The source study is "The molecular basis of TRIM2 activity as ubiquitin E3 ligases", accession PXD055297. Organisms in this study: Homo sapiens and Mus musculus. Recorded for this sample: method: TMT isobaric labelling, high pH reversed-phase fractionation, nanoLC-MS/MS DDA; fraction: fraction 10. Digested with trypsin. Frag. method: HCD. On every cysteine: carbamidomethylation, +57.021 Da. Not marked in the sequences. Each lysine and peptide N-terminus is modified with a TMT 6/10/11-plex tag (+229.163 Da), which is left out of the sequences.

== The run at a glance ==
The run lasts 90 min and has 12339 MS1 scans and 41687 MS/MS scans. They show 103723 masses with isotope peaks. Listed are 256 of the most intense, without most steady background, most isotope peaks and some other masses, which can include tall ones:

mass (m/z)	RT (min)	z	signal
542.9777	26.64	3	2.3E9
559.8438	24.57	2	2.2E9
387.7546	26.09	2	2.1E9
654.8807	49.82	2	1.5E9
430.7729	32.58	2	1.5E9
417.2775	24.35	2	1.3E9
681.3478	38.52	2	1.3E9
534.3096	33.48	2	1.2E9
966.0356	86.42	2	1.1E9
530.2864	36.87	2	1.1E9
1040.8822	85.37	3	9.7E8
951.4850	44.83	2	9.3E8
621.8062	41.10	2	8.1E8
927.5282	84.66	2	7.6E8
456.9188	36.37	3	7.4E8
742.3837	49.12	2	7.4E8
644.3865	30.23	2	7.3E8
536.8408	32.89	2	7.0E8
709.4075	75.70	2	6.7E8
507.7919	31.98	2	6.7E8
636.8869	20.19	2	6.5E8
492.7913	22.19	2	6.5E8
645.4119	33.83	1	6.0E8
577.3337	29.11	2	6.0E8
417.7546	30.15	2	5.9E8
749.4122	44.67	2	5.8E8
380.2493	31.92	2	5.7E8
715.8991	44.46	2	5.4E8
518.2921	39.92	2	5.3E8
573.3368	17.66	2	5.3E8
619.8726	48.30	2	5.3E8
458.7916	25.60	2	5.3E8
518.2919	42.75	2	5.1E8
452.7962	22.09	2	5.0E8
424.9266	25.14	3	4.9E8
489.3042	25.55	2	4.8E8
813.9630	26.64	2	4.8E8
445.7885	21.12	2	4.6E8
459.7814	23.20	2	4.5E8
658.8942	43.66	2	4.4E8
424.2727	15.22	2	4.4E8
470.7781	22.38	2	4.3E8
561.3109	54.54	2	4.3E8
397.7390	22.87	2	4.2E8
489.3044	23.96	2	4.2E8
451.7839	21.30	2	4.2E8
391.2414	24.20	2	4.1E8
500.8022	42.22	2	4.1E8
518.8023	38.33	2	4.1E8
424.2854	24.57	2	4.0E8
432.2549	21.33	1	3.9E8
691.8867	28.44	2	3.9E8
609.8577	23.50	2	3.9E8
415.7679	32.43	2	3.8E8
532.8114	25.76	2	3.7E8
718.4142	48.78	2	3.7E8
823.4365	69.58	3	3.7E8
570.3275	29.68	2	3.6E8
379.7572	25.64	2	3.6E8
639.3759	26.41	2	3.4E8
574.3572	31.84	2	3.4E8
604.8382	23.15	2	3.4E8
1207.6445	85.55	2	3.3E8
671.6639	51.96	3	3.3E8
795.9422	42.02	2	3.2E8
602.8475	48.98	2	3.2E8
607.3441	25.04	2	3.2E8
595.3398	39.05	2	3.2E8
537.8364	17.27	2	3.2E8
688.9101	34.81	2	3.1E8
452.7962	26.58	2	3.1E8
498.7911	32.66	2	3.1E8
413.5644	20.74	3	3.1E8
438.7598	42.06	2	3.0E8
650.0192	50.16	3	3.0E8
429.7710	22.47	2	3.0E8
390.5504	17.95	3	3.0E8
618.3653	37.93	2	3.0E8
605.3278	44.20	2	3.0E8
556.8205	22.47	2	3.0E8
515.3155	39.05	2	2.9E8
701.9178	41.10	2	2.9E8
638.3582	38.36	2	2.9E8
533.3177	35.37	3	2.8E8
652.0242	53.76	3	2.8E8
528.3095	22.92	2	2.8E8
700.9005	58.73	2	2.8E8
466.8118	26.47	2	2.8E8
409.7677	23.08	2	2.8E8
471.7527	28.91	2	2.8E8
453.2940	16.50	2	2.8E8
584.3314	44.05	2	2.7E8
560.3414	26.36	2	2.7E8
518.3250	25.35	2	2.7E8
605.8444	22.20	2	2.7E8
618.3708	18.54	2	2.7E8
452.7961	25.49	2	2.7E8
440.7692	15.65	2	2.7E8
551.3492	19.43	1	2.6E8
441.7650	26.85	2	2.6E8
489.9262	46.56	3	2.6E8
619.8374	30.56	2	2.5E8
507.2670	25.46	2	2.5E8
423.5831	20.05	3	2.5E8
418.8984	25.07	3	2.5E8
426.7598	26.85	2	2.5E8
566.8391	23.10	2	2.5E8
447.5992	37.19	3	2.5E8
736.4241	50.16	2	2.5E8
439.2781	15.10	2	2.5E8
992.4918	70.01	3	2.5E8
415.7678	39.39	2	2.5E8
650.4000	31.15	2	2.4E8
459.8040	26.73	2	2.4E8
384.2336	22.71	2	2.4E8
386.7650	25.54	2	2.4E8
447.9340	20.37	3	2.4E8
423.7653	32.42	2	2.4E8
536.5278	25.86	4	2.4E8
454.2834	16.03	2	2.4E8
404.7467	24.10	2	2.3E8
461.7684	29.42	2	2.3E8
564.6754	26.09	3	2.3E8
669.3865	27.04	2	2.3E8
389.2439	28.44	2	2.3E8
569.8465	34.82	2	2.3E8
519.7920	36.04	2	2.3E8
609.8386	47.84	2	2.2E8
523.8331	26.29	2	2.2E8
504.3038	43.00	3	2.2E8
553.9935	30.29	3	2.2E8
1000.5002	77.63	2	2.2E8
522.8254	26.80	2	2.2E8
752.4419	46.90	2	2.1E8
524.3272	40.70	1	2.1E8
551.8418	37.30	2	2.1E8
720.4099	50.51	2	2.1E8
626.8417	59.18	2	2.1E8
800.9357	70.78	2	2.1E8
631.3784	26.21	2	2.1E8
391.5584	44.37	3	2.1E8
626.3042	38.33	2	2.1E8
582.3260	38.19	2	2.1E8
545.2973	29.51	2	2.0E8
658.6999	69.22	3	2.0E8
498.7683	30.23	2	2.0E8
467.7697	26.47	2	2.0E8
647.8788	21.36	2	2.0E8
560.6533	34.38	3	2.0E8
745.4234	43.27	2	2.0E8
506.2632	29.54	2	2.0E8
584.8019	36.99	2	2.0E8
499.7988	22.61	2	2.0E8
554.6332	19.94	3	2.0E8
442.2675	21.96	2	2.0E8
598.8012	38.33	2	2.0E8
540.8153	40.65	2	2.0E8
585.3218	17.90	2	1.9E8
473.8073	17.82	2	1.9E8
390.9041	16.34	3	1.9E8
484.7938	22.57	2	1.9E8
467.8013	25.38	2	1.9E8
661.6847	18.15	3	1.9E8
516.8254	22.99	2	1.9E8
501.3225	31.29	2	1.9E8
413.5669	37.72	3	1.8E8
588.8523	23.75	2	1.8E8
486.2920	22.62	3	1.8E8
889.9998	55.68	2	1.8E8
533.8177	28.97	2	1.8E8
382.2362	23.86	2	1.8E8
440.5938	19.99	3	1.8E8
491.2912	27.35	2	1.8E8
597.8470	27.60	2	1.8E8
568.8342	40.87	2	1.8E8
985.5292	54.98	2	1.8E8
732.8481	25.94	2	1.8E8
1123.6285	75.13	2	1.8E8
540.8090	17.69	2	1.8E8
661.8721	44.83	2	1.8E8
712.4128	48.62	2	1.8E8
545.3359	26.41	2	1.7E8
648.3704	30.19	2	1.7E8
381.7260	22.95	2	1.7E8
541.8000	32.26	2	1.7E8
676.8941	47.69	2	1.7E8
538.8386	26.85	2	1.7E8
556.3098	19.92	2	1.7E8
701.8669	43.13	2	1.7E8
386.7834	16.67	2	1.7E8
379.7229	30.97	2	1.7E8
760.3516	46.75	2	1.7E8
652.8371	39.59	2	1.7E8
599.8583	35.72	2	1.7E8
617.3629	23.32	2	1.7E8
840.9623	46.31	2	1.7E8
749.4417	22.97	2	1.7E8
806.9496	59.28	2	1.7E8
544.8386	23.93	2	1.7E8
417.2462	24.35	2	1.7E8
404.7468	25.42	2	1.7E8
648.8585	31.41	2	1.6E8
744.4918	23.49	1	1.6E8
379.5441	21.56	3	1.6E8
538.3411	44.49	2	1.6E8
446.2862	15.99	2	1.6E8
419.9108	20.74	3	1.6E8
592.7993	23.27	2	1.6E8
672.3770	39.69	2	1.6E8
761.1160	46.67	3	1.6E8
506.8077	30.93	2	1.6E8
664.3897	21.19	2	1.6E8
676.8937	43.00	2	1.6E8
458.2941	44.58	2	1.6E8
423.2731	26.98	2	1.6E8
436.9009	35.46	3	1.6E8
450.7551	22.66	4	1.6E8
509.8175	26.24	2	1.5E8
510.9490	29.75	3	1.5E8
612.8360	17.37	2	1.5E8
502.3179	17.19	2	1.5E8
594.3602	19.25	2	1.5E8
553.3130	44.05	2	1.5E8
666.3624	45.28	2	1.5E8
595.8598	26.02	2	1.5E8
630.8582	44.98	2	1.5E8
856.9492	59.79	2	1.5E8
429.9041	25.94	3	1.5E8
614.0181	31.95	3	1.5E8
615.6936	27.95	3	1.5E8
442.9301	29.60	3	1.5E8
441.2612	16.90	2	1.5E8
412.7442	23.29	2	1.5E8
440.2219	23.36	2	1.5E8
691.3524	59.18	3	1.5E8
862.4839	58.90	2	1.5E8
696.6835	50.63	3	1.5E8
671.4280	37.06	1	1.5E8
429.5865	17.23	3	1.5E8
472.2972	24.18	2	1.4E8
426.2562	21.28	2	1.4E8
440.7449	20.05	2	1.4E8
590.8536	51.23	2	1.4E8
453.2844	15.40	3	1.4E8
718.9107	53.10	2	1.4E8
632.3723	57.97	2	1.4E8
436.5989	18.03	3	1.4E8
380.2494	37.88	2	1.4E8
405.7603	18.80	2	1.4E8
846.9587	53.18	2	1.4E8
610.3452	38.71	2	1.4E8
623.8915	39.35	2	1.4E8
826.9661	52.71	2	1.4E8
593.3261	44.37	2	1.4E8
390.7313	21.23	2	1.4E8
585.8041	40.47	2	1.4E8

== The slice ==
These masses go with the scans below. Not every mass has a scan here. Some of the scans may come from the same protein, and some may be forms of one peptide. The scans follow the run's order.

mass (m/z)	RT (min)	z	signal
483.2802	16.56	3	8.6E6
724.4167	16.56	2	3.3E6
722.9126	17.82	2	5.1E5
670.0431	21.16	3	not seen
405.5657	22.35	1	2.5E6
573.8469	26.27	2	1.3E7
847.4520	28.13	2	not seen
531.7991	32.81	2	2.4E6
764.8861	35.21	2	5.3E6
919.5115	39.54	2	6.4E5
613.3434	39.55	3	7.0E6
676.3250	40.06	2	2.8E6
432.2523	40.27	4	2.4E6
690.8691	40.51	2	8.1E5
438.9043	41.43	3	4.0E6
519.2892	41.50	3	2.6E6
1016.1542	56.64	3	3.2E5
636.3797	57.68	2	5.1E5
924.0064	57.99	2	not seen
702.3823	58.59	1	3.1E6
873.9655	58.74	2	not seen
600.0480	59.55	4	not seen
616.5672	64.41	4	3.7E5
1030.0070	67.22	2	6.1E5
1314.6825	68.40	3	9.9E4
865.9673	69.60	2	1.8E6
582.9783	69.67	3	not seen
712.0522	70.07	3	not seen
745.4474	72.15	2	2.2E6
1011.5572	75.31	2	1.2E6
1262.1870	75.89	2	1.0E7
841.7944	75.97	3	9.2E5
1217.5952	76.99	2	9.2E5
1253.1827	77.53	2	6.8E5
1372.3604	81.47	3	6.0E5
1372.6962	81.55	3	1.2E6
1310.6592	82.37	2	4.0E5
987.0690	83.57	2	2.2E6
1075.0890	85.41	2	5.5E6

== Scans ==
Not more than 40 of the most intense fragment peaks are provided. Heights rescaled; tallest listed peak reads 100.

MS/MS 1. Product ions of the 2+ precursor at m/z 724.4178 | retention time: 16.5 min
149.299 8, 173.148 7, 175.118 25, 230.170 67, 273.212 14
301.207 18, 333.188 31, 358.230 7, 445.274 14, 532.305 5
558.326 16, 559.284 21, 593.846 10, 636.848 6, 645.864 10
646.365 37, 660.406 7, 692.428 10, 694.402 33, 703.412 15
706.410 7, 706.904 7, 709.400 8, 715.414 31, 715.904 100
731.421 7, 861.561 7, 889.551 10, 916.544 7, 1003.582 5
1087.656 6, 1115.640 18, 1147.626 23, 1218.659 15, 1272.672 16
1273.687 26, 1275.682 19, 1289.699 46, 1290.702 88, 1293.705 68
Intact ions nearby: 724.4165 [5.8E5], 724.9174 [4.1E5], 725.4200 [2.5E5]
Plausible peptides:
* AGSSKPEASR, 99%
Labelled peaks:
715.904  precursor-NH3++
230.170  whole tag
715.414  precursor-H2O++
333.188  y3+
175.118  y1+
1147.626  y9+
559.284  y5+
1115.640  b7+
301.207  b1+
558.326  b7++
273.212  a1+
445.274  b5++
889.551  b5+
593.846  b8++
358.230  b2+
861.561  a5+
916.544  y6+
1087.656  a7+
1003.582  y7+

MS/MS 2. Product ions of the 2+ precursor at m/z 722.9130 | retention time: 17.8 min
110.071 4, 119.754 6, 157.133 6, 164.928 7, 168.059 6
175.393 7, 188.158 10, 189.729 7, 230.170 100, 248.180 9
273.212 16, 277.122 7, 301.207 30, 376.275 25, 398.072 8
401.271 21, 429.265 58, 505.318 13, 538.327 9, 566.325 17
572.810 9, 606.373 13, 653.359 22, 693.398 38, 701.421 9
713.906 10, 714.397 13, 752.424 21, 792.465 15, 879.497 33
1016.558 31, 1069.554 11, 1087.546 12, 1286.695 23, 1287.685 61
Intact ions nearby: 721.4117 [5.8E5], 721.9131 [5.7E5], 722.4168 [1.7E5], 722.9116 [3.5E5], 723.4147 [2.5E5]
Plausible peptides:
* AQHSVSTEK, 99%
Labelled peaks:
230.170  whole tag
429.265  b2+
693.398  y4+
879.497  y6+
1016.558  y7+
301.207  b1+
376.275  y1+
653.359  b4+
752.424  b5+
401.271  a2+
566.325  b3+
273.212  a1+
792.465  y5+
714.397  precursor-NH3++
505.318  y2+
1069.554  b8+
713.906  precursor-H2O++
538.327  a3+
572.810  y8++
110.071  Imm-H

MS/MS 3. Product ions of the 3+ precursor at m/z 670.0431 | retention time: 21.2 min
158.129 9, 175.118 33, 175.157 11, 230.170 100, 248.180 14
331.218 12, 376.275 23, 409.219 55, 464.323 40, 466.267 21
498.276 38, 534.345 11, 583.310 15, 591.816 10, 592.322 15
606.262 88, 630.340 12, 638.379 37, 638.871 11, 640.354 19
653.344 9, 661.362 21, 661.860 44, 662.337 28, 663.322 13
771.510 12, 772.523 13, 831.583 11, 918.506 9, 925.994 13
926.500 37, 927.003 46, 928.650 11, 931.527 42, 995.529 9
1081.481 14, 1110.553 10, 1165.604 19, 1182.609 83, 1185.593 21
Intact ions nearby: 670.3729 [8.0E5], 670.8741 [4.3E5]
Plausible peptides:
* TSEDTSSGSPPKK, 90%
Labelled peaks:
230.170  whole tag
464.323  y4++
376.275  y1+
1081.481  b9+
331.218  b1+

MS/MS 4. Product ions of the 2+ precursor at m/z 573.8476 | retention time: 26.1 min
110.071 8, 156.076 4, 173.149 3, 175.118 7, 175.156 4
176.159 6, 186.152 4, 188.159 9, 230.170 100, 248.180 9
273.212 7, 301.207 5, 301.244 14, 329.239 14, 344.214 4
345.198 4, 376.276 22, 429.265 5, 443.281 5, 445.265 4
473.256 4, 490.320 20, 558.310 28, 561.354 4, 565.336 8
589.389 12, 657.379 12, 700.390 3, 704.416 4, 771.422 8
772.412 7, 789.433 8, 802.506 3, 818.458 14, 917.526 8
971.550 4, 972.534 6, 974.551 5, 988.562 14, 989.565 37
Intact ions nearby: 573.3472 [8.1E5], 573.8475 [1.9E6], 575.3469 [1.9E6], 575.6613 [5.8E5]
Plausible peptides:
* AADAVNK, 60%
* something else, 40%
Labelled peaks:
230.170  whole tag
558.310  b4+
376.276  y1+
490.320  y2+
657.379  b5+
589.389  y3+
771.422  b6+
565.336  precursor-NH3++
273.212  a1+
301.207  b1+

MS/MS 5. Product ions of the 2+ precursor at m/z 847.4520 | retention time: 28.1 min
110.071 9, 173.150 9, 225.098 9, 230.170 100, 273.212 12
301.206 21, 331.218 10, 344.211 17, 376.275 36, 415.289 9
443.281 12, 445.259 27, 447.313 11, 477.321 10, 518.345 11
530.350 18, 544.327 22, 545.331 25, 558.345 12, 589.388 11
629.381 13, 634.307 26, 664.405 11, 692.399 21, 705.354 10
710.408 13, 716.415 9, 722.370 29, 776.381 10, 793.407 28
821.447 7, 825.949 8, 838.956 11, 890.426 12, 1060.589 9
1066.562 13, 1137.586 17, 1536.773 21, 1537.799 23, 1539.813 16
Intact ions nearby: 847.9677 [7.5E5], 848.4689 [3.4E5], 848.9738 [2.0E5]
Plausible peptides:
* AMSDAANSQAAAK, 99%
Labelled peaks:
230.170  whole tag
376.275  y1+
634.307  b4+
301.206  b1+
273.212  a1+
890.426  b7+
447.313  y2+
518.345  y3+
589.388  y4+
776.381  b6+
705.354  b5+
1060.589  y9+

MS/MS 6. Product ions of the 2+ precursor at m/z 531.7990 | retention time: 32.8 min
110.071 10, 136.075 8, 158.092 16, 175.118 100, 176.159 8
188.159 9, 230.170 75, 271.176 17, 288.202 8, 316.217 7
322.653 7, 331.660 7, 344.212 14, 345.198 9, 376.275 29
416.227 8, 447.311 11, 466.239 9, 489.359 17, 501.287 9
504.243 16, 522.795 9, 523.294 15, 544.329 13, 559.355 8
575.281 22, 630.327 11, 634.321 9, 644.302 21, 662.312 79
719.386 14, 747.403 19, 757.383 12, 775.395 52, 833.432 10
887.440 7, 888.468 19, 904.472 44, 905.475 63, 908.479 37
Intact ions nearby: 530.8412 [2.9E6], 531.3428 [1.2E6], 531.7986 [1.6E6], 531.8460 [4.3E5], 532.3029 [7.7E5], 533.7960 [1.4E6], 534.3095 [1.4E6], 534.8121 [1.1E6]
Plausible peptides:
* NCASLLR, 99%
Labelled peaks:
175.118  y1+
662.312  b4+
230.170  whole tag
775.395  b5+
575.281  b3+
644.302  b4-H2O+
747.403  a5+
271.176  y2-NH3+
158.092  y1-NH3+
504.243  b2+
719.386  y6+
344.212  b1+
757.383  b5-H2O+
522.795  precursor-H2O++
634.321  a4+
559.355  y5+
288.202  y2+
316.217  a1+

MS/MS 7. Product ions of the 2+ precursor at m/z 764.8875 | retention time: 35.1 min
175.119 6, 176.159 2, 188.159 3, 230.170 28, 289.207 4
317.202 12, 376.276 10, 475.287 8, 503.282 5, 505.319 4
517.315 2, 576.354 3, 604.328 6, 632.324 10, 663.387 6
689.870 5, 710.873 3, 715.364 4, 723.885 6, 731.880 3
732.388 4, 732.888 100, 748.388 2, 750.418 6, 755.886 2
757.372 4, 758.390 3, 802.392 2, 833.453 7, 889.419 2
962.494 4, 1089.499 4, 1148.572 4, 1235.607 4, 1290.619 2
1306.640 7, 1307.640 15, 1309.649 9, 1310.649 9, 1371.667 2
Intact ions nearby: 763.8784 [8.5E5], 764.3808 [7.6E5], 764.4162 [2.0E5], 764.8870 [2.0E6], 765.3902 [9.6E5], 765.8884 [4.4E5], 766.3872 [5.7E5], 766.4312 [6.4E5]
Plausible peptides:
* SWEM[+15.9949]SSAEK, 99%
Labelled peaks:
732.888  precursor-CH4SO++
230.170  whole tag
317.202  b1+
376.276  y1+
632.324  b3+
475.287  a2+
833.453  y6-CH4SO+
750.418  y5+
663.387  y4+
604.328  a3+
503.282  b2+
962.494  y7-CH4SO+
289.207  a1+
505.319  y2+
1148.572  y8-CH4SO+
715.364  b4-CH4SO+
1089.499  b8-CH4SO+
576.354  y3+
889.419  b6-CH4SO+
755.886  precursor-H2O++
802.392  b5-CH4SO+

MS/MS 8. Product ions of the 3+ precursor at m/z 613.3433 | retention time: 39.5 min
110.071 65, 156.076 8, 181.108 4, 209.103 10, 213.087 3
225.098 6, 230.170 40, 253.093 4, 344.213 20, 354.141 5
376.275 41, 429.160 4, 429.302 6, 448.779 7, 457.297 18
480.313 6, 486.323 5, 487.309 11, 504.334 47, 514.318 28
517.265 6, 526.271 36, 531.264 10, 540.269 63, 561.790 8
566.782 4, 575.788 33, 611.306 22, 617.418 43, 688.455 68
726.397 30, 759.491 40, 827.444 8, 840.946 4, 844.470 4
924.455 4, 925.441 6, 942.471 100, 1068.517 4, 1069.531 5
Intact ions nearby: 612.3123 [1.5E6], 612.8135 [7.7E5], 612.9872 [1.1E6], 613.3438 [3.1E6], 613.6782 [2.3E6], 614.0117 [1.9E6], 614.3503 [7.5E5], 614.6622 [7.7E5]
Plausible peptides:
* NLGPDTDHAALQK, 99%
Labelled peaks:
942.471  b7+
688.455  y4+
110.071  Imm-H
540.269  b8++
504.334  y2+
617.418  y3+
376.275  y1+
230.170  whole tag
759.491  y5+
575.788  b9++
726.397  b5+
514.318  b3+
611.306  b10++
344.213  b1+
457.297  b2+
487.309  y2-NH3+
209.103  internal-HA
531.264  b8-H2O++
827.444  b6+
448.779  y6++
429.302  a2+
225.098  internal-DH-CO
925.441  b7-NH3+
354.141  internal-TDH
486.323  a3+
566.782  b9-H2O++
181.108  internal-HA-CO
924.455  b7-H2O+
253.093  internal-DH
429.160  internal-PDTD
213.087  internal-PD

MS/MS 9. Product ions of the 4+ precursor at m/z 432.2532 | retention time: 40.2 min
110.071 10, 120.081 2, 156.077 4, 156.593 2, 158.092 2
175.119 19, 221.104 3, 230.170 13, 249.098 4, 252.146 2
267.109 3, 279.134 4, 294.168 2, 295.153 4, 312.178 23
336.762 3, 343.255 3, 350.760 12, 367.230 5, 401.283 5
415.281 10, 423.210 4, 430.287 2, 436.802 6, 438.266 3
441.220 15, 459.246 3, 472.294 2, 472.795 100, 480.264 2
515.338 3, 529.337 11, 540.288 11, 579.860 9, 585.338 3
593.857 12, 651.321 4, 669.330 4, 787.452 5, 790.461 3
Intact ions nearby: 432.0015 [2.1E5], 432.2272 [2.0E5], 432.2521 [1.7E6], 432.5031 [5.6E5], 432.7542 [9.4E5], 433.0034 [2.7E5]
Plausible peptides:
* LKEDLEVEHR, 99%
Labelled peaks:
472.795  b4++
312.178  y2+
175.119  y1+
441.220  y3+
230.170  whole tag
593.857  b6++
350.760  b2++
529.337  b5++
540.288  y4+
110.071  Imm-H
415.281  b3++
651.321  y5-H2O+
249.098  internal-EH-H2O
295.153  y2-NH3+
423.210  y3-H2O+
669.330  y5+
267.109  internal-EH
585.338  b6-NH3++
343.255  b1+
158.092  y1-NH3+
156.593  y2++
294.168  y2-H2O+

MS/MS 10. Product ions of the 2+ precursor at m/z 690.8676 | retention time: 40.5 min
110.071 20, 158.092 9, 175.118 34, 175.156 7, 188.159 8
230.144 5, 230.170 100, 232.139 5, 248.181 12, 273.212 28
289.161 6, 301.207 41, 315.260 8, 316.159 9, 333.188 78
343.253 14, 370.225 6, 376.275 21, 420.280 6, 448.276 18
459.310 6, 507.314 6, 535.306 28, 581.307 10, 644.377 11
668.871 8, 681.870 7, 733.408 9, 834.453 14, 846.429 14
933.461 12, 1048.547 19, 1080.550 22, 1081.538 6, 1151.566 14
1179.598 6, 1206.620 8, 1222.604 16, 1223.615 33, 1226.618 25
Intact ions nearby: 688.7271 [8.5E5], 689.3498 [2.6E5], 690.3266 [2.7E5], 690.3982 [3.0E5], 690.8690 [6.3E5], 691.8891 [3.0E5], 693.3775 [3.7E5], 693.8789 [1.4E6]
Plausible peptides:
* AFSPTTVN[+0.9840]TGR, 99%
Labelled peaks:
230.170  whole tag
333.188  y3+
301.207  b1+
175.118  y1+
535.306  b3+
273.212  a1+
1048.547  b8+
448.276  b2+
834.453  b6+
846.429  y8+
933.461  y9+
158.092  y1-NH3+
316.159  y3-NH3+
733.408  b5+
1206.620  b10+
681.870  precursor-H2O++
420.280  a2+
507.314  a3+
232.139  y2+

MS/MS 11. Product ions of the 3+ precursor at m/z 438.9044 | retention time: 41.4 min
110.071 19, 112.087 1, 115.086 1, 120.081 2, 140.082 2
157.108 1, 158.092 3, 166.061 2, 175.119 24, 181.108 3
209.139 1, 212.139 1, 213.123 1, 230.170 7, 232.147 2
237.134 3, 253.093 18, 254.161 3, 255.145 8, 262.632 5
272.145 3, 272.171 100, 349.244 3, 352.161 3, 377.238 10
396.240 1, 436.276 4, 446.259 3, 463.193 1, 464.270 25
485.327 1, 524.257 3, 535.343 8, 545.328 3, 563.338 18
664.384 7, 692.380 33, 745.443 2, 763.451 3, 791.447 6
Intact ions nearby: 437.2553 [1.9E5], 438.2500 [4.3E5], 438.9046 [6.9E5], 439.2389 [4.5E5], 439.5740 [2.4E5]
Plausible peptides:
* FSVEVHDPR, 99%
Labelled peaks:
272.171  y2+
692.380  b4+
464.270  b2+
175.119  y1+
110.071  Imm-H
253.093  internal-HD
563.338  b3+
377.238  b1+
255.145  y2-NH3+
535.343  a3+
230.170  whole tag
664.384  a4+
791.447  b5+
262.632  y4++
436.276  a2+
352.161  internal-VHD
254.161  y2-H2O+
545.328  b3-H2O+
349.244  a1+
237.134  internal-VH
524.257  y4+
446.259  b2-H2O+
158.092  y1-NH3+
763.451  a5+
120.081  Imm-F
209.139  internal-VH-CO
157.108  y1-H2O+
112.087  Imm-R-NH3

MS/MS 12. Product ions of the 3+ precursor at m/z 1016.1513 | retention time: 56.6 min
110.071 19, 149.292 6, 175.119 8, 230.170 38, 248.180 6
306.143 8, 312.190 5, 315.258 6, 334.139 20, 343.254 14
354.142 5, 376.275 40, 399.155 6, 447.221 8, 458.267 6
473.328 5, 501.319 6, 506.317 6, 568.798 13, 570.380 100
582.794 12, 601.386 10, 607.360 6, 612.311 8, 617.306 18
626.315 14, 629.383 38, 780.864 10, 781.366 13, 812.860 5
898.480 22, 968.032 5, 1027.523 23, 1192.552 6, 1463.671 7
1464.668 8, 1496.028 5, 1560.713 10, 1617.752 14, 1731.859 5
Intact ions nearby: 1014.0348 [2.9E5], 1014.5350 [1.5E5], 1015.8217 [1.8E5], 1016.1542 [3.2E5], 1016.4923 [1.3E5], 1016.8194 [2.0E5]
Plausible peptides:
* LTGQPGDEHSLGPPSSSCGSLTESLM[+15.9949]R isolated at M+1, 70%
* LTGQPGDEHSLGPP[+15.9949]SSSCGSLTESLMR isolated at M+1, 10%
* LTGQPGDEHSLGP[+15.9949]PSSSCGSLTESLMR isolated at M+1, 10%
The site of the modification is ambiguous.
Labelled peaks (best match):
230.170  whole tag
629.383  b4+
1027.523  b8+
898.480  b7+
110.071  Imm-H
617.306  b10-H2O++
343.254  b1+
1617.752  y16-CH4SO+
626.315  b10++
781.366  y15-CH4SO++ isotope
582.794  b9++
601.386  a4+
780.864  y15-CH4SO++
1464.668  y14-CH4SO+ isotope
175.119  y1+
1463.671  y14-CH4SO+
458.267  y4-CH4SO+
315.258  a1+
1192.552  y11-CH4SO+
501.319  b3+
473.328  a3+
812.860  y15++
354.142  internal-EHS

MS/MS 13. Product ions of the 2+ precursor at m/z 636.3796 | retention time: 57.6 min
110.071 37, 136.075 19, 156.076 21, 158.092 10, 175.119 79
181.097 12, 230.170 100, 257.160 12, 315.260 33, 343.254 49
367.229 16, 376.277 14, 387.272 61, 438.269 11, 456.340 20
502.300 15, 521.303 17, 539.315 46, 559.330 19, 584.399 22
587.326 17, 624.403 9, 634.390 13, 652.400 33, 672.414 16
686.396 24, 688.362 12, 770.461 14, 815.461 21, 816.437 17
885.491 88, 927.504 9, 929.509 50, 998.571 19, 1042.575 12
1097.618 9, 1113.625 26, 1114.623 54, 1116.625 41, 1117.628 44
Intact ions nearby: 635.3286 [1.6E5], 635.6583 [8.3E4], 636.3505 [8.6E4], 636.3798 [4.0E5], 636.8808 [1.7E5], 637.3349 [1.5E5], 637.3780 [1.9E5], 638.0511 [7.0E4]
Plausible peptides:
* ILQGEDIVR, 99%
Labelled peaks:
230.170  whole tag
885.491  b6+
175.119  y1+
387.272  y3+
929.509  y8+
343.254  b1+
315.260  a1+
584.399  b3+
456.340  b2+
998.571  b7+
502.300  y4+
770.461  b5+
257.160  y2-NH3+
688.362  y6+
158.092  y1-NH3+

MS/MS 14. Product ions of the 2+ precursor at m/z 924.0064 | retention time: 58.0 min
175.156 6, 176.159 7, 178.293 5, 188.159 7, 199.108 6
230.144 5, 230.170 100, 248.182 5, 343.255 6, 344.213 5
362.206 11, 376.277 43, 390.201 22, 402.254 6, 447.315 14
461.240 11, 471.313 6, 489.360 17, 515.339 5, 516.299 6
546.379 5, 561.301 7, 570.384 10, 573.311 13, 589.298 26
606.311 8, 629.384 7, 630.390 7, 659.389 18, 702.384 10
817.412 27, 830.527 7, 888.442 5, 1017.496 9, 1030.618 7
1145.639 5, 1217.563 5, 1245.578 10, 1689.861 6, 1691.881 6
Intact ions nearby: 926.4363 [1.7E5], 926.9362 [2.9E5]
Plausible peptides:
* CAQLDAENNILK, 99%
Labelled peaks:
230.170  whole tag
376.277  y1+
817.412  b5+
589.298  b3+
390.201  b1+
489.360  y2+
461.240  b2+
362.206  a1+
702.384  b4+
1245.578  b9+
1017.496  b7+
561.301  a3+
1030.618  y7+
830.527  y5+
888.442  b6+
1145.639  y8+

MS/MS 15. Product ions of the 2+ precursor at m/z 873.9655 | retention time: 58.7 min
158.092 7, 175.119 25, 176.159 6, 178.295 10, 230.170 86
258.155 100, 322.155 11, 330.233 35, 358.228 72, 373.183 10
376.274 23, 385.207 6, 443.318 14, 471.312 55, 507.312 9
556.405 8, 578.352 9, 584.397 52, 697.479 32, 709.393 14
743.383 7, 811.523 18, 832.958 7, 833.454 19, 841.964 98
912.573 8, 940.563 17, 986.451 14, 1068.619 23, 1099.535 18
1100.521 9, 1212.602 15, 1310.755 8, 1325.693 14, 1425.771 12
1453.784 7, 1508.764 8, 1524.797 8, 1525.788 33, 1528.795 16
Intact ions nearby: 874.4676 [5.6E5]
Plausible peptides:
* QLILNEQLEDM[+15.9949]R, 99%
Labelled peaks:
258.155  y2-CH4SO+
841.964  precursor-CH4SO++
230.170  whole tag
358.228  b1+
471.312  b2+
584.397  b3+
330.233  a1+
697.479  b4+
175.119  y1+
1068.619  b7+
811.523  b5+
1099.535  y9-CH4SO+
940.563  b6+
986.451  y8-CH4SO+
443.318  a2+
1425.771  b10+
322.155  y2+
373.183  y3-CH4SO+
556.405  a3+
1310.755  b9+
912.573  a6+
158.092  y1-NH3+

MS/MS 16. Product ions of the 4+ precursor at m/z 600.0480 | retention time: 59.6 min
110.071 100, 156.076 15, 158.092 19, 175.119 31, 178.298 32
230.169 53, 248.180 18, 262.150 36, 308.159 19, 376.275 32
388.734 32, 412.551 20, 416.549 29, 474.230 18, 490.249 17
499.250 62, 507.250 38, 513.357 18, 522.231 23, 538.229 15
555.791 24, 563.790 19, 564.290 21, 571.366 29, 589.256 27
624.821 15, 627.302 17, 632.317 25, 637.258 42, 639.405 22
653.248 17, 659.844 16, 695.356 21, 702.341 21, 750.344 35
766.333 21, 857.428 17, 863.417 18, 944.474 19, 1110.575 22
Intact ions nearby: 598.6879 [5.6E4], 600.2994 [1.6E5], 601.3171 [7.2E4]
Plausible peptides:
* MEHIQELHAAEILDM[+15.9949]ESR, 98%
Labelled peaks:
110.071  Imm-H
499.250  b6++
230.169  whole tag
262.150  y2+
175.119  y1+
416.549  b8+++
589.256  y5-CH4SO+
555.791  b7++
1110.575  b7+
766.333  y6+
695.356  b10++
702.341  y6-CH4SO+
158.092  y1-NH3+
474.230  y4-CH4SO+
627.302  b3+
653.248  y5+
490.249  b2+
659.844  b9++
538.229  y4+

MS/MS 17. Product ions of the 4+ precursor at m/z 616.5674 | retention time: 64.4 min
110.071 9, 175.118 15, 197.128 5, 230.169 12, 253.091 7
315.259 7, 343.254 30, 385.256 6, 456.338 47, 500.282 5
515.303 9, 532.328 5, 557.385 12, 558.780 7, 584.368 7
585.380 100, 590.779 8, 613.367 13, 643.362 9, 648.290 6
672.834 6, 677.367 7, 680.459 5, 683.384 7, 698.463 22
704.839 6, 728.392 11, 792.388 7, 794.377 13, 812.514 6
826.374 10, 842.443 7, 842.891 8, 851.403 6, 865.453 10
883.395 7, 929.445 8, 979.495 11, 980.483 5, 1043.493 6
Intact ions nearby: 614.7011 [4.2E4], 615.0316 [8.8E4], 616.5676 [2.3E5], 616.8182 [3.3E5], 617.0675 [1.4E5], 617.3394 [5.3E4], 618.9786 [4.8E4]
Plausible peptides:
* LIEINGGELDHNHDLEM[+15.9949]IR, 99%
Labelled peaks:
585.380  b3+
456.338  b2+
343.254  b1+
698.463  b4+
175.118  y1+
794.377  y14-CH4SO++
613.367  y5-CH4SO+
557.385  a3+
230.169  whole tag
979.495  y8-CH4SO+
728.392  y6-CH4SO+
865.453  y7-CH4SO+
826.374  y14++
110.071  Imm-H
590.779  y9++
929.445  y7+
677.367  y5+
883.395  y15++
558.780  y9-CH4SO++
792.388  y6+
253.091  internal-DH
315.259  a1+
704.839  y11++
851.403  y15-CH4SO++
672.834  y11-CH4SO++
648.290  y10++
1043.493  y8+
812.514  b5+
680.459  b4-H2O+
500.282  y4-CH4SO+

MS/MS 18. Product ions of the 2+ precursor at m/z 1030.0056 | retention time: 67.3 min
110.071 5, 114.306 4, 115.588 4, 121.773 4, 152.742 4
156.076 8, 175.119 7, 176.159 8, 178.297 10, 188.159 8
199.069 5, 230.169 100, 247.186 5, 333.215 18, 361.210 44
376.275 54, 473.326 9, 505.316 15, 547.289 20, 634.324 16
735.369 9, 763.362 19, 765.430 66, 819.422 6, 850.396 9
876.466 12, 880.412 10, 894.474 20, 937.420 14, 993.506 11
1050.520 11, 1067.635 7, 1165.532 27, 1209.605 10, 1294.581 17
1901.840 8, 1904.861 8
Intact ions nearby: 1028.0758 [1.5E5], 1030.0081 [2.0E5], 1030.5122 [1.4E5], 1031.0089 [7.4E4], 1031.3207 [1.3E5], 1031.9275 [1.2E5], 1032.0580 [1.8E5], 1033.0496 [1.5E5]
Plausible peptides:
* MWSESSLDEPYEK, 99%
Labelled peaks:
230.169  whole tag
765.430  y4+
376.275  y1+
361.210  b1+
1165.532  b8+
894.474  y5+
547.289  b2+
763.362  b4+
333.215  a1+
1294.581  b9+
634.324  b3+
505.316  y2+
937.420  b6+
876.466  y5-H2O+
1050.520  b7+
1209.605  y8+
850.396  b5+
735.369  a4+

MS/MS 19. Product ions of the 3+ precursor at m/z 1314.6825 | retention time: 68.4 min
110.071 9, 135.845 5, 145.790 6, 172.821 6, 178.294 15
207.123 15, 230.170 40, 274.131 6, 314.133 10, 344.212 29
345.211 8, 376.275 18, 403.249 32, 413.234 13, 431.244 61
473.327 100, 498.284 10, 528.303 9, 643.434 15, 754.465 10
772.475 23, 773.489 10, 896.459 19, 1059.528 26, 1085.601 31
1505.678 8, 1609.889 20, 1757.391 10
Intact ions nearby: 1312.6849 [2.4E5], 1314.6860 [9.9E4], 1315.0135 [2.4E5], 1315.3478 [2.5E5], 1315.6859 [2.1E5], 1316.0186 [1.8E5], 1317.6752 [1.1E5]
Plausible peptides:
* NSPPPSSYPSVENTGGAVAGPHPGGSLLPTDEGLPK, 90%
Labelled peaks:
473.327  y2+
431.244  b2+
230.170  whole tag
403.249  a2+
1085.601  y8+
344.212  b1+
1059.528  b8+
772.475  y5+
1609.889  y14+
896.459  b7+
376.275  y1+
643.434  y4+
413.234  b2-H2O+
314.133  internal-PTD
754.465  y5-H2O+
110.071  Imm-H

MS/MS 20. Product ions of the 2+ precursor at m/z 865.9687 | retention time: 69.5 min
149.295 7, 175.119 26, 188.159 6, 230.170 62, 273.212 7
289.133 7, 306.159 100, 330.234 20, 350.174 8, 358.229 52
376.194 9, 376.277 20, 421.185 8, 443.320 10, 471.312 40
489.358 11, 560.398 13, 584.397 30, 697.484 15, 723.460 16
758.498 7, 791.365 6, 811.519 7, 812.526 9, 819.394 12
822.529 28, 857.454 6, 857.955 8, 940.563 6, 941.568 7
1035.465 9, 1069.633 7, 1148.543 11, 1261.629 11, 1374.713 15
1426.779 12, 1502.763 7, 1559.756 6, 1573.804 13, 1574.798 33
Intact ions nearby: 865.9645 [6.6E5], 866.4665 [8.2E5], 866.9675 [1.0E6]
Compared with scan 15, this peptide measures about 15.99 Da lighter. The peaks in common include scan 15's b1+, b2+, b3+, b4+, b5+, b6+ and y1+. Moved by the same mass: that scan's y2+ to 306.159.
Plausible peptides:
* QLILNEQLEDMR, 99%
Labelled peaks:
306.159  y2+
230.170  whole tag
358.229  b1+
471.312  b2+
584.397  b3+
175.119  y1+
330.234  a1+
697.484  b4+
443.320  a2+
421.185  y3+
857.955  precursor-NH3++ isotope
811.519  b5+
941.568  b6+ isotope
289.133  y2-NH3+
791.365  y6+
857.454  precursor-NH3++
940.563  b6+

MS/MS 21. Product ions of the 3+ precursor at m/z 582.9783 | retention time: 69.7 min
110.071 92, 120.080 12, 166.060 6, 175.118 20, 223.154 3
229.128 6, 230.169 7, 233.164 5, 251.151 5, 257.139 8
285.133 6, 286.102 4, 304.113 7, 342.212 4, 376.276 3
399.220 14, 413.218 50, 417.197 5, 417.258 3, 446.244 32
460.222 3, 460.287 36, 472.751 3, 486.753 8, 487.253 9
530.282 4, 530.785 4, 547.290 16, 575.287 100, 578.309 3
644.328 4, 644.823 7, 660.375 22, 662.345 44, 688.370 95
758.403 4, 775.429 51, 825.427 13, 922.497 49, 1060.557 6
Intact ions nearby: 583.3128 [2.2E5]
Plausible peptides:
* TDEIHFLSDTLAR, 99%
Labelled peaks:
575.287  b3+
688.370  b4+
110.071  Imm-H
775.429  y7+
413.218  b5++
922.497  y8+
662.345  y6+
460.287  y4+
446.244  b2+
660.375  a4+
175.118  y1+
547.290  a3+
825.427  b5+
120.080  Imm-F
487.253  b6++ isotope
486.753  b6++
257.139  internal-HF-CO
230.169  whole tag
304.113  internal-SDT
229.128  y2-NH3+
285.133  internal-HF
251.151  internal-IH
417.197  internal-LSDT
530.785  y9++ isotope
342.212  y3-NH3+
530.282  y9++
758.403  y7-NH3+
286.102  internal-SDT-H2O
644.328  b9++
578.309  y10-NH3++
223.154  internal-IH-CO

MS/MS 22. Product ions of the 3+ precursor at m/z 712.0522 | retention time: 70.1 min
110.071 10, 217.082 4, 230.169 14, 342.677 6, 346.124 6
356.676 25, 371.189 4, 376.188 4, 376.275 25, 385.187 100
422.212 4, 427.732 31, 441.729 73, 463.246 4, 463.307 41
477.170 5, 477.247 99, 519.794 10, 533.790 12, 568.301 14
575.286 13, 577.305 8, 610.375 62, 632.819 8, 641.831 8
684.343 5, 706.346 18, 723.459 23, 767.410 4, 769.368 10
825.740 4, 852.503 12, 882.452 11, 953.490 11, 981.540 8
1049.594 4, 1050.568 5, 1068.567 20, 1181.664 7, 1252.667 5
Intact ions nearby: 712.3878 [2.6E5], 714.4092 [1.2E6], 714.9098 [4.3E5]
Plausible peptides:
* SEEHGLAISEEIFSK, 99%
Labelled peaks:
385.187  b5++
477.247  b7++
441.729  b6++
610.375  y3+
463.307  y2+
356.676  b4++
376.275  y1+
723.459  y4+
1068.567  y7+
706.346  b11++
568.301  b9-H2O++
230.169  whole tag
575.286  b3+
533.790  b8++
852.503  y5+
953.490  b7+
882.452  b6+
110.071  Imm-H
769.368  b5+
981.540  y6+
641.831  b10++
577.305  b9++
632.819  b10-H2O++
1181.664  y8+
346.124  internal-SEE
1050.568  y7-H2O+
217.082  internal-SE

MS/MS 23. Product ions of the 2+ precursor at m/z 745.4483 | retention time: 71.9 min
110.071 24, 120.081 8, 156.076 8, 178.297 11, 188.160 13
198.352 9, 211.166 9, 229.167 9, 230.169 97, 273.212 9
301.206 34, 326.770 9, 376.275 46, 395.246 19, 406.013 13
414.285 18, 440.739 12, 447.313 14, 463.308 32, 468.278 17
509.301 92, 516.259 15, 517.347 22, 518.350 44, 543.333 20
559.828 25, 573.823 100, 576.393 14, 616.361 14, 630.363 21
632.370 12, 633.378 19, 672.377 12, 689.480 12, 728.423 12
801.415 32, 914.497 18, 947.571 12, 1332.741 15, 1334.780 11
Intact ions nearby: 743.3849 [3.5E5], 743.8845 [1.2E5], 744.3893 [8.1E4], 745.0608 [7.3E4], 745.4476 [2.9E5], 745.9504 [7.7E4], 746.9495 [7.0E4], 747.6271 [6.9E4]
Plausible peptides:
* ALEEELLSK, 99%
Labelled peaks:
230.169  whole tag
376.275  y1+
301.206  b1+
801.415  b5+
463.308  y2+
543.333  b3+
414.285  b2+
914.497  b6+
576.393  y3+
689.480  y4+
947.571  y6+
672.377  b4+
273.212  a1+

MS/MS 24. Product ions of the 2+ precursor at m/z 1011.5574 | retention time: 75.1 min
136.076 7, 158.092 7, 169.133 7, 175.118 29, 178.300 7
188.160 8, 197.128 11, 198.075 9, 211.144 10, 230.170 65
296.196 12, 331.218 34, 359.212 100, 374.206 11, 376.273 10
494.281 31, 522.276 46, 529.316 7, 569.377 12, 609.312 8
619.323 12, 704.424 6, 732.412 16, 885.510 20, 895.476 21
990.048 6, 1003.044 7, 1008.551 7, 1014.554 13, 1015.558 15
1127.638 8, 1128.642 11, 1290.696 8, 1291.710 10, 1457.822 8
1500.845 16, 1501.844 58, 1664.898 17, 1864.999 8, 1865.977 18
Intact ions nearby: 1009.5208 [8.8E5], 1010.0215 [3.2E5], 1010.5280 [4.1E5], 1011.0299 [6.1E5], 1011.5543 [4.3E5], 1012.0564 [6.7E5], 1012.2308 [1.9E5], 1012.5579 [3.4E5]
Plausible peptides:
* EYPLYIEGSATPVVVR, 99%
Labelled peaks:
359.212  b1+
230.170  whole tag
522.276  b2+
331.218  a1+
494.281  a2+
175.118  y1+
895.476  b5+
885.510  y9+
1500.845  y14+
732.412  b4+
1015.558  y10+ isotope
1014.554  y10+
619.323  b3+
296.196  internal-PVV
569.377  y5+
374.206  internal-YPL
197.128  internal-PV
1128.642  y11+ isotope
1291.710  y12+ isotope
211.144  internal-PL
1127.638  y11+
1290.696  y12+
136.076  Imm-Y
158.092  y1-NH3+
169.133  internal-PV-CO
1003.044  precursor-NH3++
1008.551  b6+

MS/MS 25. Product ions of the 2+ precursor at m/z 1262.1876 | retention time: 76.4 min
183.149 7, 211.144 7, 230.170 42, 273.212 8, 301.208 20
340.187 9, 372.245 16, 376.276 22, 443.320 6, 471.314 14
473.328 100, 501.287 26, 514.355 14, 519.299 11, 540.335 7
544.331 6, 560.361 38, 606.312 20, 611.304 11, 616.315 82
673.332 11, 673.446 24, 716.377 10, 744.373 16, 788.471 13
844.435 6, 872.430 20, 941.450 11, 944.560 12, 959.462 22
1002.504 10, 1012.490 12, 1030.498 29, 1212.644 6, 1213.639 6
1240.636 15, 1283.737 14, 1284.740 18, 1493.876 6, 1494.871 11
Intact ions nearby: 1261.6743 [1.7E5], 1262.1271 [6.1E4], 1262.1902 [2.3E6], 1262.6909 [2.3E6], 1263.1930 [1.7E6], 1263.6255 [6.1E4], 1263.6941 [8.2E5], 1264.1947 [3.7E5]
Plausible peptides:
* AAEN[+0.9840]GAQSAPLPLEGVDISPK, 99%
Labelled peaks:
473.328  y2+
616.315  b4+
230.170  whole tag
560.361  y3+
1030.498  b9+
501.287  b3+
673.446  y4+
376.276  y1+
959.462  b8+
301.208  b1+
872.430  b7+
1284.740  y10+ isotope
372.245  b2+
744.373  b6+
1240.636  b11+
1283.737  y10+
788.471  y5+
1012.490  b9-H2O+
944.560  y7+
673.332  b5+
611.304  internal-PLEGVD
941.450  b8-H2O+
716.377  a6+
1002.504  a9+
340.187  internal-PLE
273.212  a1+
183.149  internal-PL-CO
211.144  internal-PL
1213.639  a11+ isotope
1212.644  a11+
844.435  a7+
1493.876  y12+

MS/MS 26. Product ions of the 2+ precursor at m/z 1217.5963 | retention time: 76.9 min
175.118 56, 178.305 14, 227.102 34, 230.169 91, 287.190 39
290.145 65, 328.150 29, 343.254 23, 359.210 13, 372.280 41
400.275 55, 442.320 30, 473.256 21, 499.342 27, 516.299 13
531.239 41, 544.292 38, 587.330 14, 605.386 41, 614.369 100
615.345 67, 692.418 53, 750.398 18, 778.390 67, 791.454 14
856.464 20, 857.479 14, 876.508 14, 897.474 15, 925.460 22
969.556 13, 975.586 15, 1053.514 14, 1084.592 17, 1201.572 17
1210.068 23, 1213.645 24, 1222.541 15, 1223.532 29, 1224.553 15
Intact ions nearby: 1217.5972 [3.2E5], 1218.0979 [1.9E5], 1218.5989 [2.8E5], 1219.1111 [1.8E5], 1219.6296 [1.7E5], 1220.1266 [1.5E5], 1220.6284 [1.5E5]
Plausible peptides:
* GLVDQNLNEPATWNFTDDR, 99%
Labelled peaks:
614.369  b4+
230.169  whole tag
290.145  y2+
175.118  y1+
400.275  b2+
372.280  a2+
287.190  b1+
499.342  b3+
856.464  b6+
1222.541  y10+
969.556  b7+

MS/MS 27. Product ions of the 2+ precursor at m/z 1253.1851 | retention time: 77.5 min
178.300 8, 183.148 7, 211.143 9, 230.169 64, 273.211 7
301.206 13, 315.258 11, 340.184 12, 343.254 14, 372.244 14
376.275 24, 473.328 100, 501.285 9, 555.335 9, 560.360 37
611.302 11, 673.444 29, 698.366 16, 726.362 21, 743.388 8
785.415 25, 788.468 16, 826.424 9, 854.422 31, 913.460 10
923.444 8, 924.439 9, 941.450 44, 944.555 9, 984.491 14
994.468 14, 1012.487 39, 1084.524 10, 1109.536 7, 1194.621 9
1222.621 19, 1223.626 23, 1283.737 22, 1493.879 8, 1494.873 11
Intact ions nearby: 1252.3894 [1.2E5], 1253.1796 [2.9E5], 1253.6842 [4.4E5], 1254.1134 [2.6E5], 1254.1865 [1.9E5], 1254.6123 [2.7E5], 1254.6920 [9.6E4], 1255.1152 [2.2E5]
Relative to scan 25, this peptide measures about 18.01 Da lighter. The peaks in common include that scan's y1+, y2+, y3+, y4+, y5+, y7+, y10+ and y12+. Shifted by that mass: that scan's b6+ to 726.362, b7+ to 854.422, b8+ to 941.450, b9+ to 1012.487, b11+ to 1222.621.
Plausible peptides:
* AAEN[-17.0265]GAQSAPLPLEGVDISPK, 55%
* AAENGAQ[-17.0265]SAPLPLEGVDISPK, 15%
* something else, 30%
The site of the modification is ambiguous.
Labelled peaks (best match):
473.328  y2+
230.169  whole tag
941.450  b8+
1012.487  b9+
560.360  y3+
854.422  b7+
673.444  y4+
376.275  y1+
1223.626  b11+ isotope
1283.737  y10+
726.362  b6+
1222.621  b11+
698.366  a6+
788.468  y5+
984.491  a9+
372.244  b2+
994.468  b9-H2O+
301.206  b1+
340.184  internal-PLE
611.302  internal-PLEGVD
1494.873  y12+ isotope
913.460  a8+
826.424  a7+
211.143  internal-PL
1194.621  a11+
944.555  y7+
501.285  b3+
923.444  b8-H2O+
1493.879  y12+
183.148  internal-PL-CO
1109.536  b10+
273.211  a1+

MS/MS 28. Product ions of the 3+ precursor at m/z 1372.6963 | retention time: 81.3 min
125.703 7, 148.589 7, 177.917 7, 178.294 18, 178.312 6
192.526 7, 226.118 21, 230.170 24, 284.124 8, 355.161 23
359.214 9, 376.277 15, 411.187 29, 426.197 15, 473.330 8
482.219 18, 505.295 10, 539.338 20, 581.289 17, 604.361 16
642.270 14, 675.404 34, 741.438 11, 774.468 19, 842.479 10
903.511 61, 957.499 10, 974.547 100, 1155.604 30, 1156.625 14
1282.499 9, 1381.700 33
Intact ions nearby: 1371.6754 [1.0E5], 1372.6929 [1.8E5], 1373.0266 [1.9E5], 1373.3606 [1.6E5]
Plausible peptides:
* FQVAVEAPPTDAVLPQEAPADTQEPEPTDTTTYK isolated at M+1, 90%
Labelled peaks:
974.547  b7+
903.511  b6+
675.404  b4+
1381.700  y10+
1155.604  y8+
411.187  internal-PPTD
230.170  whole tag
355.161  internal-PQE
226.118  internal-PQ
539.338  y2+
774.468  b5+
482.219  internal-PPTDA
581.289  internal-PPTDAV
604.361  b3+
376.277  y1+
426.197  internal-PQEA
642.270  internal-PADTQE
741.438  y4+
842.479  y5+
957.499  y6+
505.295  b2+
284.124  internal-PAD

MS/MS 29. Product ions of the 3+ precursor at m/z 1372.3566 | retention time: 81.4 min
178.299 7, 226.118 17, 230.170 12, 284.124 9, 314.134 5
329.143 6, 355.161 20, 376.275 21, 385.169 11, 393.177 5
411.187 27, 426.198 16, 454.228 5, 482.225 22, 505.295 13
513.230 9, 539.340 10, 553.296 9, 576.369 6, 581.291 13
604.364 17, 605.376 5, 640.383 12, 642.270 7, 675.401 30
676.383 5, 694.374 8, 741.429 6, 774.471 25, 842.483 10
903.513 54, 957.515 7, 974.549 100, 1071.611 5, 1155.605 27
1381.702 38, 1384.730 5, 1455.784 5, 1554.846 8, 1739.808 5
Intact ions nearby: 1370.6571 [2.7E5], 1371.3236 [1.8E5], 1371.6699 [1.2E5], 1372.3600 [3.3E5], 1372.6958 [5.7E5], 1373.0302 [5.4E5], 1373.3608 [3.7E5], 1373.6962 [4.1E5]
Plausible peptides:
* FQVAVEAPPTDAVLPQEAPADTQEPEPTDTTTYK, 99%
Labelled peaks:
974.549  b7+
903.513  b6+
1381.702  y10+
675.401  b4+
411.187  internal-PPTD
1155.605  y8+
774.471  b5+
482.225  internal-PPTDA
376.275  y1+
355.161  internal-PQE
604.364  b3+
226.118  internal-PQ
426.198  internal-PQEA
505.295  b2+
581.291  internal-PPTDAV
230.170  whole tag
640.383  y3+
385.169  internal-PTDA
842.483  y5+
539.340  y2+
284.124  internal-PAD
513.230  internal-PADTQ
1554.846  b13+
957.515  y6+
642.270  internal-PADTQE
576.369  a3+
329.143  internal-QEA
741.429  y4+
1384.730  b11+
314.134  internal-PTD
1071.611  b8+
1455.784  b12+

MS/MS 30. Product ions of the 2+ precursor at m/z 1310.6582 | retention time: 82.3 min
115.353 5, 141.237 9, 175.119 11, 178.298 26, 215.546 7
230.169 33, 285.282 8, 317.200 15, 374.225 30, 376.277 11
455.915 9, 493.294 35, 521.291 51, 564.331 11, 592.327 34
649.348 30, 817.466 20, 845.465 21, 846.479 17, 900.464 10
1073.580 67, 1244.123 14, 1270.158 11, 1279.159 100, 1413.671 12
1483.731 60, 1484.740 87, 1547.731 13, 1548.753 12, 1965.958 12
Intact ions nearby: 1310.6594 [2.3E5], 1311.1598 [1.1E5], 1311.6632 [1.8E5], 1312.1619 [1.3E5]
Plausible peptides:
* SGFAGPVIDPENEELM[+15.9949]LNISSR, 90%
Labelled peaks:
1484.740  y13-CH4SO+ isotope
1073.580  b9+
1483.731  y13-CH4SO+
521.291  b3+
493.294  a3+
592.327  b4+
230.169  whole tag
649.348  b5+
374.225  b2+
845.465  b7+
317.200  b1+
1547.731  y13+
564.331  a4+
175.119  y1+

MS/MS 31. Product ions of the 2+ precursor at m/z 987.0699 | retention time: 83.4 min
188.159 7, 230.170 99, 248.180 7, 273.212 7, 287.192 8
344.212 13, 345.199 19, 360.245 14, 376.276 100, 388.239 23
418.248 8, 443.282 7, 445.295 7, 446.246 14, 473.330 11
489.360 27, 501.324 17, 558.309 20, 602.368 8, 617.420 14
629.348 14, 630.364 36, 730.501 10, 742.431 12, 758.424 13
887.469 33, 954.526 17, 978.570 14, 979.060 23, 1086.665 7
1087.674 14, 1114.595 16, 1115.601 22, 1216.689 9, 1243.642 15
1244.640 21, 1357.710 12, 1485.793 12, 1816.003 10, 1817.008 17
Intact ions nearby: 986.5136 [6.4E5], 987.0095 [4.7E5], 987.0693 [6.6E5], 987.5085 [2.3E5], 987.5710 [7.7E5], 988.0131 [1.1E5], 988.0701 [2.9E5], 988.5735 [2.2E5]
Plausible peptides:
* GTLEQEVQELQLK, 99%
Labelled peaks:
376.276  y1+
230.170  whole tag
630.364  b4+
887.469  b6+
489.360  y2+
388.239  b2+
1115.601  b8+ isotope
1244.640  b9+ isotope
501.324  b3+
1114.595  b8+
1243.642  b9+
617.420  y3+
360.245  a2+
758.424  b5+
473.330  a3+
730.501  y4+
287.192  b1+
602.368  a4+
1086.665  y7+

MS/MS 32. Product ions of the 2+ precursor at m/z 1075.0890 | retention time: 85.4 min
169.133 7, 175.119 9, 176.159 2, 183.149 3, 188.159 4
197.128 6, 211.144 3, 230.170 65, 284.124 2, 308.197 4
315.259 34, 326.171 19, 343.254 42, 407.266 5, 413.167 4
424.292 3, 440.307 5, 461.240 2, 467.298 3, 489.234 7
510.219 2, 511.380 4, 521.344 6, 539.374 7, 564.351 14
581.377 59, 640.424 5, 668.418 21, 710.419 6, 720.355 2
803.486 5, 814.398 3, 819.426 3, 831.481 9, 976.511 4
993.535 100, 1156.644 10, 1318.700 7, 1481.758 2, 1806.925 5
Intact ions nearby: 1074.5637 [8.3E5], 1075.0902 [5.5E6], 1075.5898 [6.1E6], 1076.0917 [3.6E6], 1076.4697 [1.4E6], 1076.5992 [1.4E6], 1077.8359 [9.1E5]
Plausible peptides:
* LPVEYPLDPGEEPPIVR, 99%
Labelled peaks:
993.535  y9+
230.170  whole tag
581.377  y5+
343.254  b1+
315.259  a1+
668.418  b4+
326.171  internal-PVE
564.351  y5-NH3+
1156.644  b8+
175.119  y1+
831.481  b5+
489.234  internal-PVEY
169.133  internal-PV-CO
539.374  b3+
1318.700  y12+
710.419  y6+
197.128  internal-PV
640.424  a4+
803.486  a5+
1806.925  y16+
440.307  b2+
407.266  internal-PPIV
308.197  internal-PPI
511.380  a3+
413.167  internal-PGEE
976.511  y9-NH3+
183.149  internal-PL-CO
211.144  internal-PL
467.298  y4-NH3+
510.219  internal-PGEEP
1481.758  y13+
284.124  internal-PGE

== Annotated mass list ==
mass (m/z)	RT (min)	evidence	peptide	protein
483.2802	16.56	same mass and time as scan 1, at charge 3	AGSSKPEASR	Ndufv3
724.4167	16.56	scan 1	AGSSKPEASR	Ndufv3
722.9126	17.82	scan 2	AQHSVSTEK	Phpt1
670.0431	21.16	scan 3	TSEDTSSGSPPKK	Api5
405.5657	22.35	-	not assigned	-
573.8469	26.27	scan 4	AADAVNK (uncertain)	-
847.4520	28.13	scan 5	AMSDAANSQAAAK	Gatad2b
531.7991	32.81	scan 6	NCASLLR	Gatad2b
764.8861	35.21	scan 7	SWEM[+15.9949]SSAEK	Fkbp4
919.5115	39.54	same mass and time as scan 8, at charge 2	NLGPDTDHAALQK	Akap9
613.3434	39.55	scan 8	NLGPDTDHAALQK	Akap9
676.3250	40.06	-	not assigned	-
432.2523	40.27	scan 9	LKEDLEVEHR	Akap9
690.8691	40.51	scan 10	AFSPTTVN[+0.9840]TGR	Sec61a1
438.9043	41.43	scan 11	FSVEVHDPR	Frmd4a
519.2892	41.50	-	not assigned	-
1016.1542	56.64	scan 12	LTGQPGDEHSLGPPSSSCGSLTESLM[+15.9949]R isolated at M+1 (site uncertain)	Akap9
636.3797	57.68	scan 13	ILQGEDIVR	Api5
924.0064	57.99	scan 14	CAQLDAENNILK	Akap9
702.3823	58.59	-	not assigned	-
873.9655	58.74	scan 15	QLILNEQLEDM[+15.9949]R	Akap9
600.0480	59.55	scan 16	MEHIQELHAAEILDM[+15.9949]ESR	Akap9
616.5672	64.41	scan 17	LIEINGGELDHNHDLEM[+15.9949]IR	Akap9
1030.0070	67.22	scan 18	MWSESSLDEPYEK	Frmd4a
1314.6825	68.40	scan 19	NSPPPSSYPSVENTGGAVAGPHPGGSLLPTDEGLPK	Ndufv3
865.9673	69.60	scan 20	QLILNEQLEDMR	Akap9
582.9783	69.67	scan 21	TDEIHFLSDTLAR	Akap9
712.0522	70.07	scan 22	SEEHGLAISEEIFSK	Akap9
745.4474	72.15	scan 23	ALEEELLSK	Akap9
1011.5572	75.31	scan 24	EYPLYIEGSATPVVVR	Frmd4a
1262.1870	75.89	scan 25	AAEN[+0.9840]GAQSAPLPLEGVDISPK	Fkbp4
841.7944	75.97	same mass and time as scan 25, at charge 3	AAEN[+0.9840]GAQSAPLPLEGVDISPK	Fkbp4
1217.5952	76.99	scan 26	GLVDQNLNEPATWNFTDDR	Akap9
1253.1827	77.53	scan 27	AAEN[-17.0265]GAQSAPLPLEGVDISPK (uncertain)	Fkbp4, if the peptide is right
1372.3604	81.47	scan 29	FQVAVEAPPTDAVLPQEAPADTQEPEPTDTTTYK	Ndufv3
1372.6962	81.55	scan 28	FQVAVEAPPTDAVLPQEAPADTQEPEPTDTTTYK isolated at M+1	Ndufv3
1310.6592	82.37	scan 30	SGFAGPVIDPENEELM[+15.9949]LNISSR	Akap9
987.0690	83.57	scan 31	GTLEQEVQELQLK	Akap9
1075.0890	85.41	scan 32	LPVEYPLDPGEEPPIVR	Frmd4a

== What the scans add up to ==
- Scans 1, 19, 28 and 29: 3 peptides of NADH:ubiquinone oxidoreductase core subunit V3 (Ndufv3, Q3U422). These scans cover residues 79-114, 184-193 and 399-432 of its 468 residues.
- Scans 3 and 13: 2 peptides of Apoptosis inhibitor 5 (Api5, O35841). These scans cover residues 140-148 and 456-468 of its 504 residues.
- Scans 5 and 6: 2 peptides of Transcriptional repressor p66-beta (Gatad2b, Q8VHR5). These scans cover residues 342-354 and 409-415 of its 594 residues.
- Scans 7 and 25: 2 peptides of Peptidyl-prolyl cis-trans isomerase FKBP4 (Fkbp4, P30416). These scans cover residues 8-28 and 258-266 of its 458 residues. Scan 27 may belong here too.
- Scans 8, 9, 12, 14, 15, 16, 17, 20, 21, 22, 23, 26, 30 and 31: 13 peptides of A-kinase anchor protein 9 (Akap9, Q70FJ1). These scans cover residues 619-628, 718-730, 749-760, 874-882, 1503-1517, 1541-1552, 1788-1809, 2732-2749, 3091-3103, 3349-3367, 3388-3406, 3454-3480 and 3578-3590 of its 3797 residues.
- Scans 11, 18, 24 and 32: 4 peptides of FERM domain-containing protein 4A (Frmd4a, Q8BIE6). These scans cover residues 255-263, 408-424, 596-608 and 818-833 of its 1020 residues.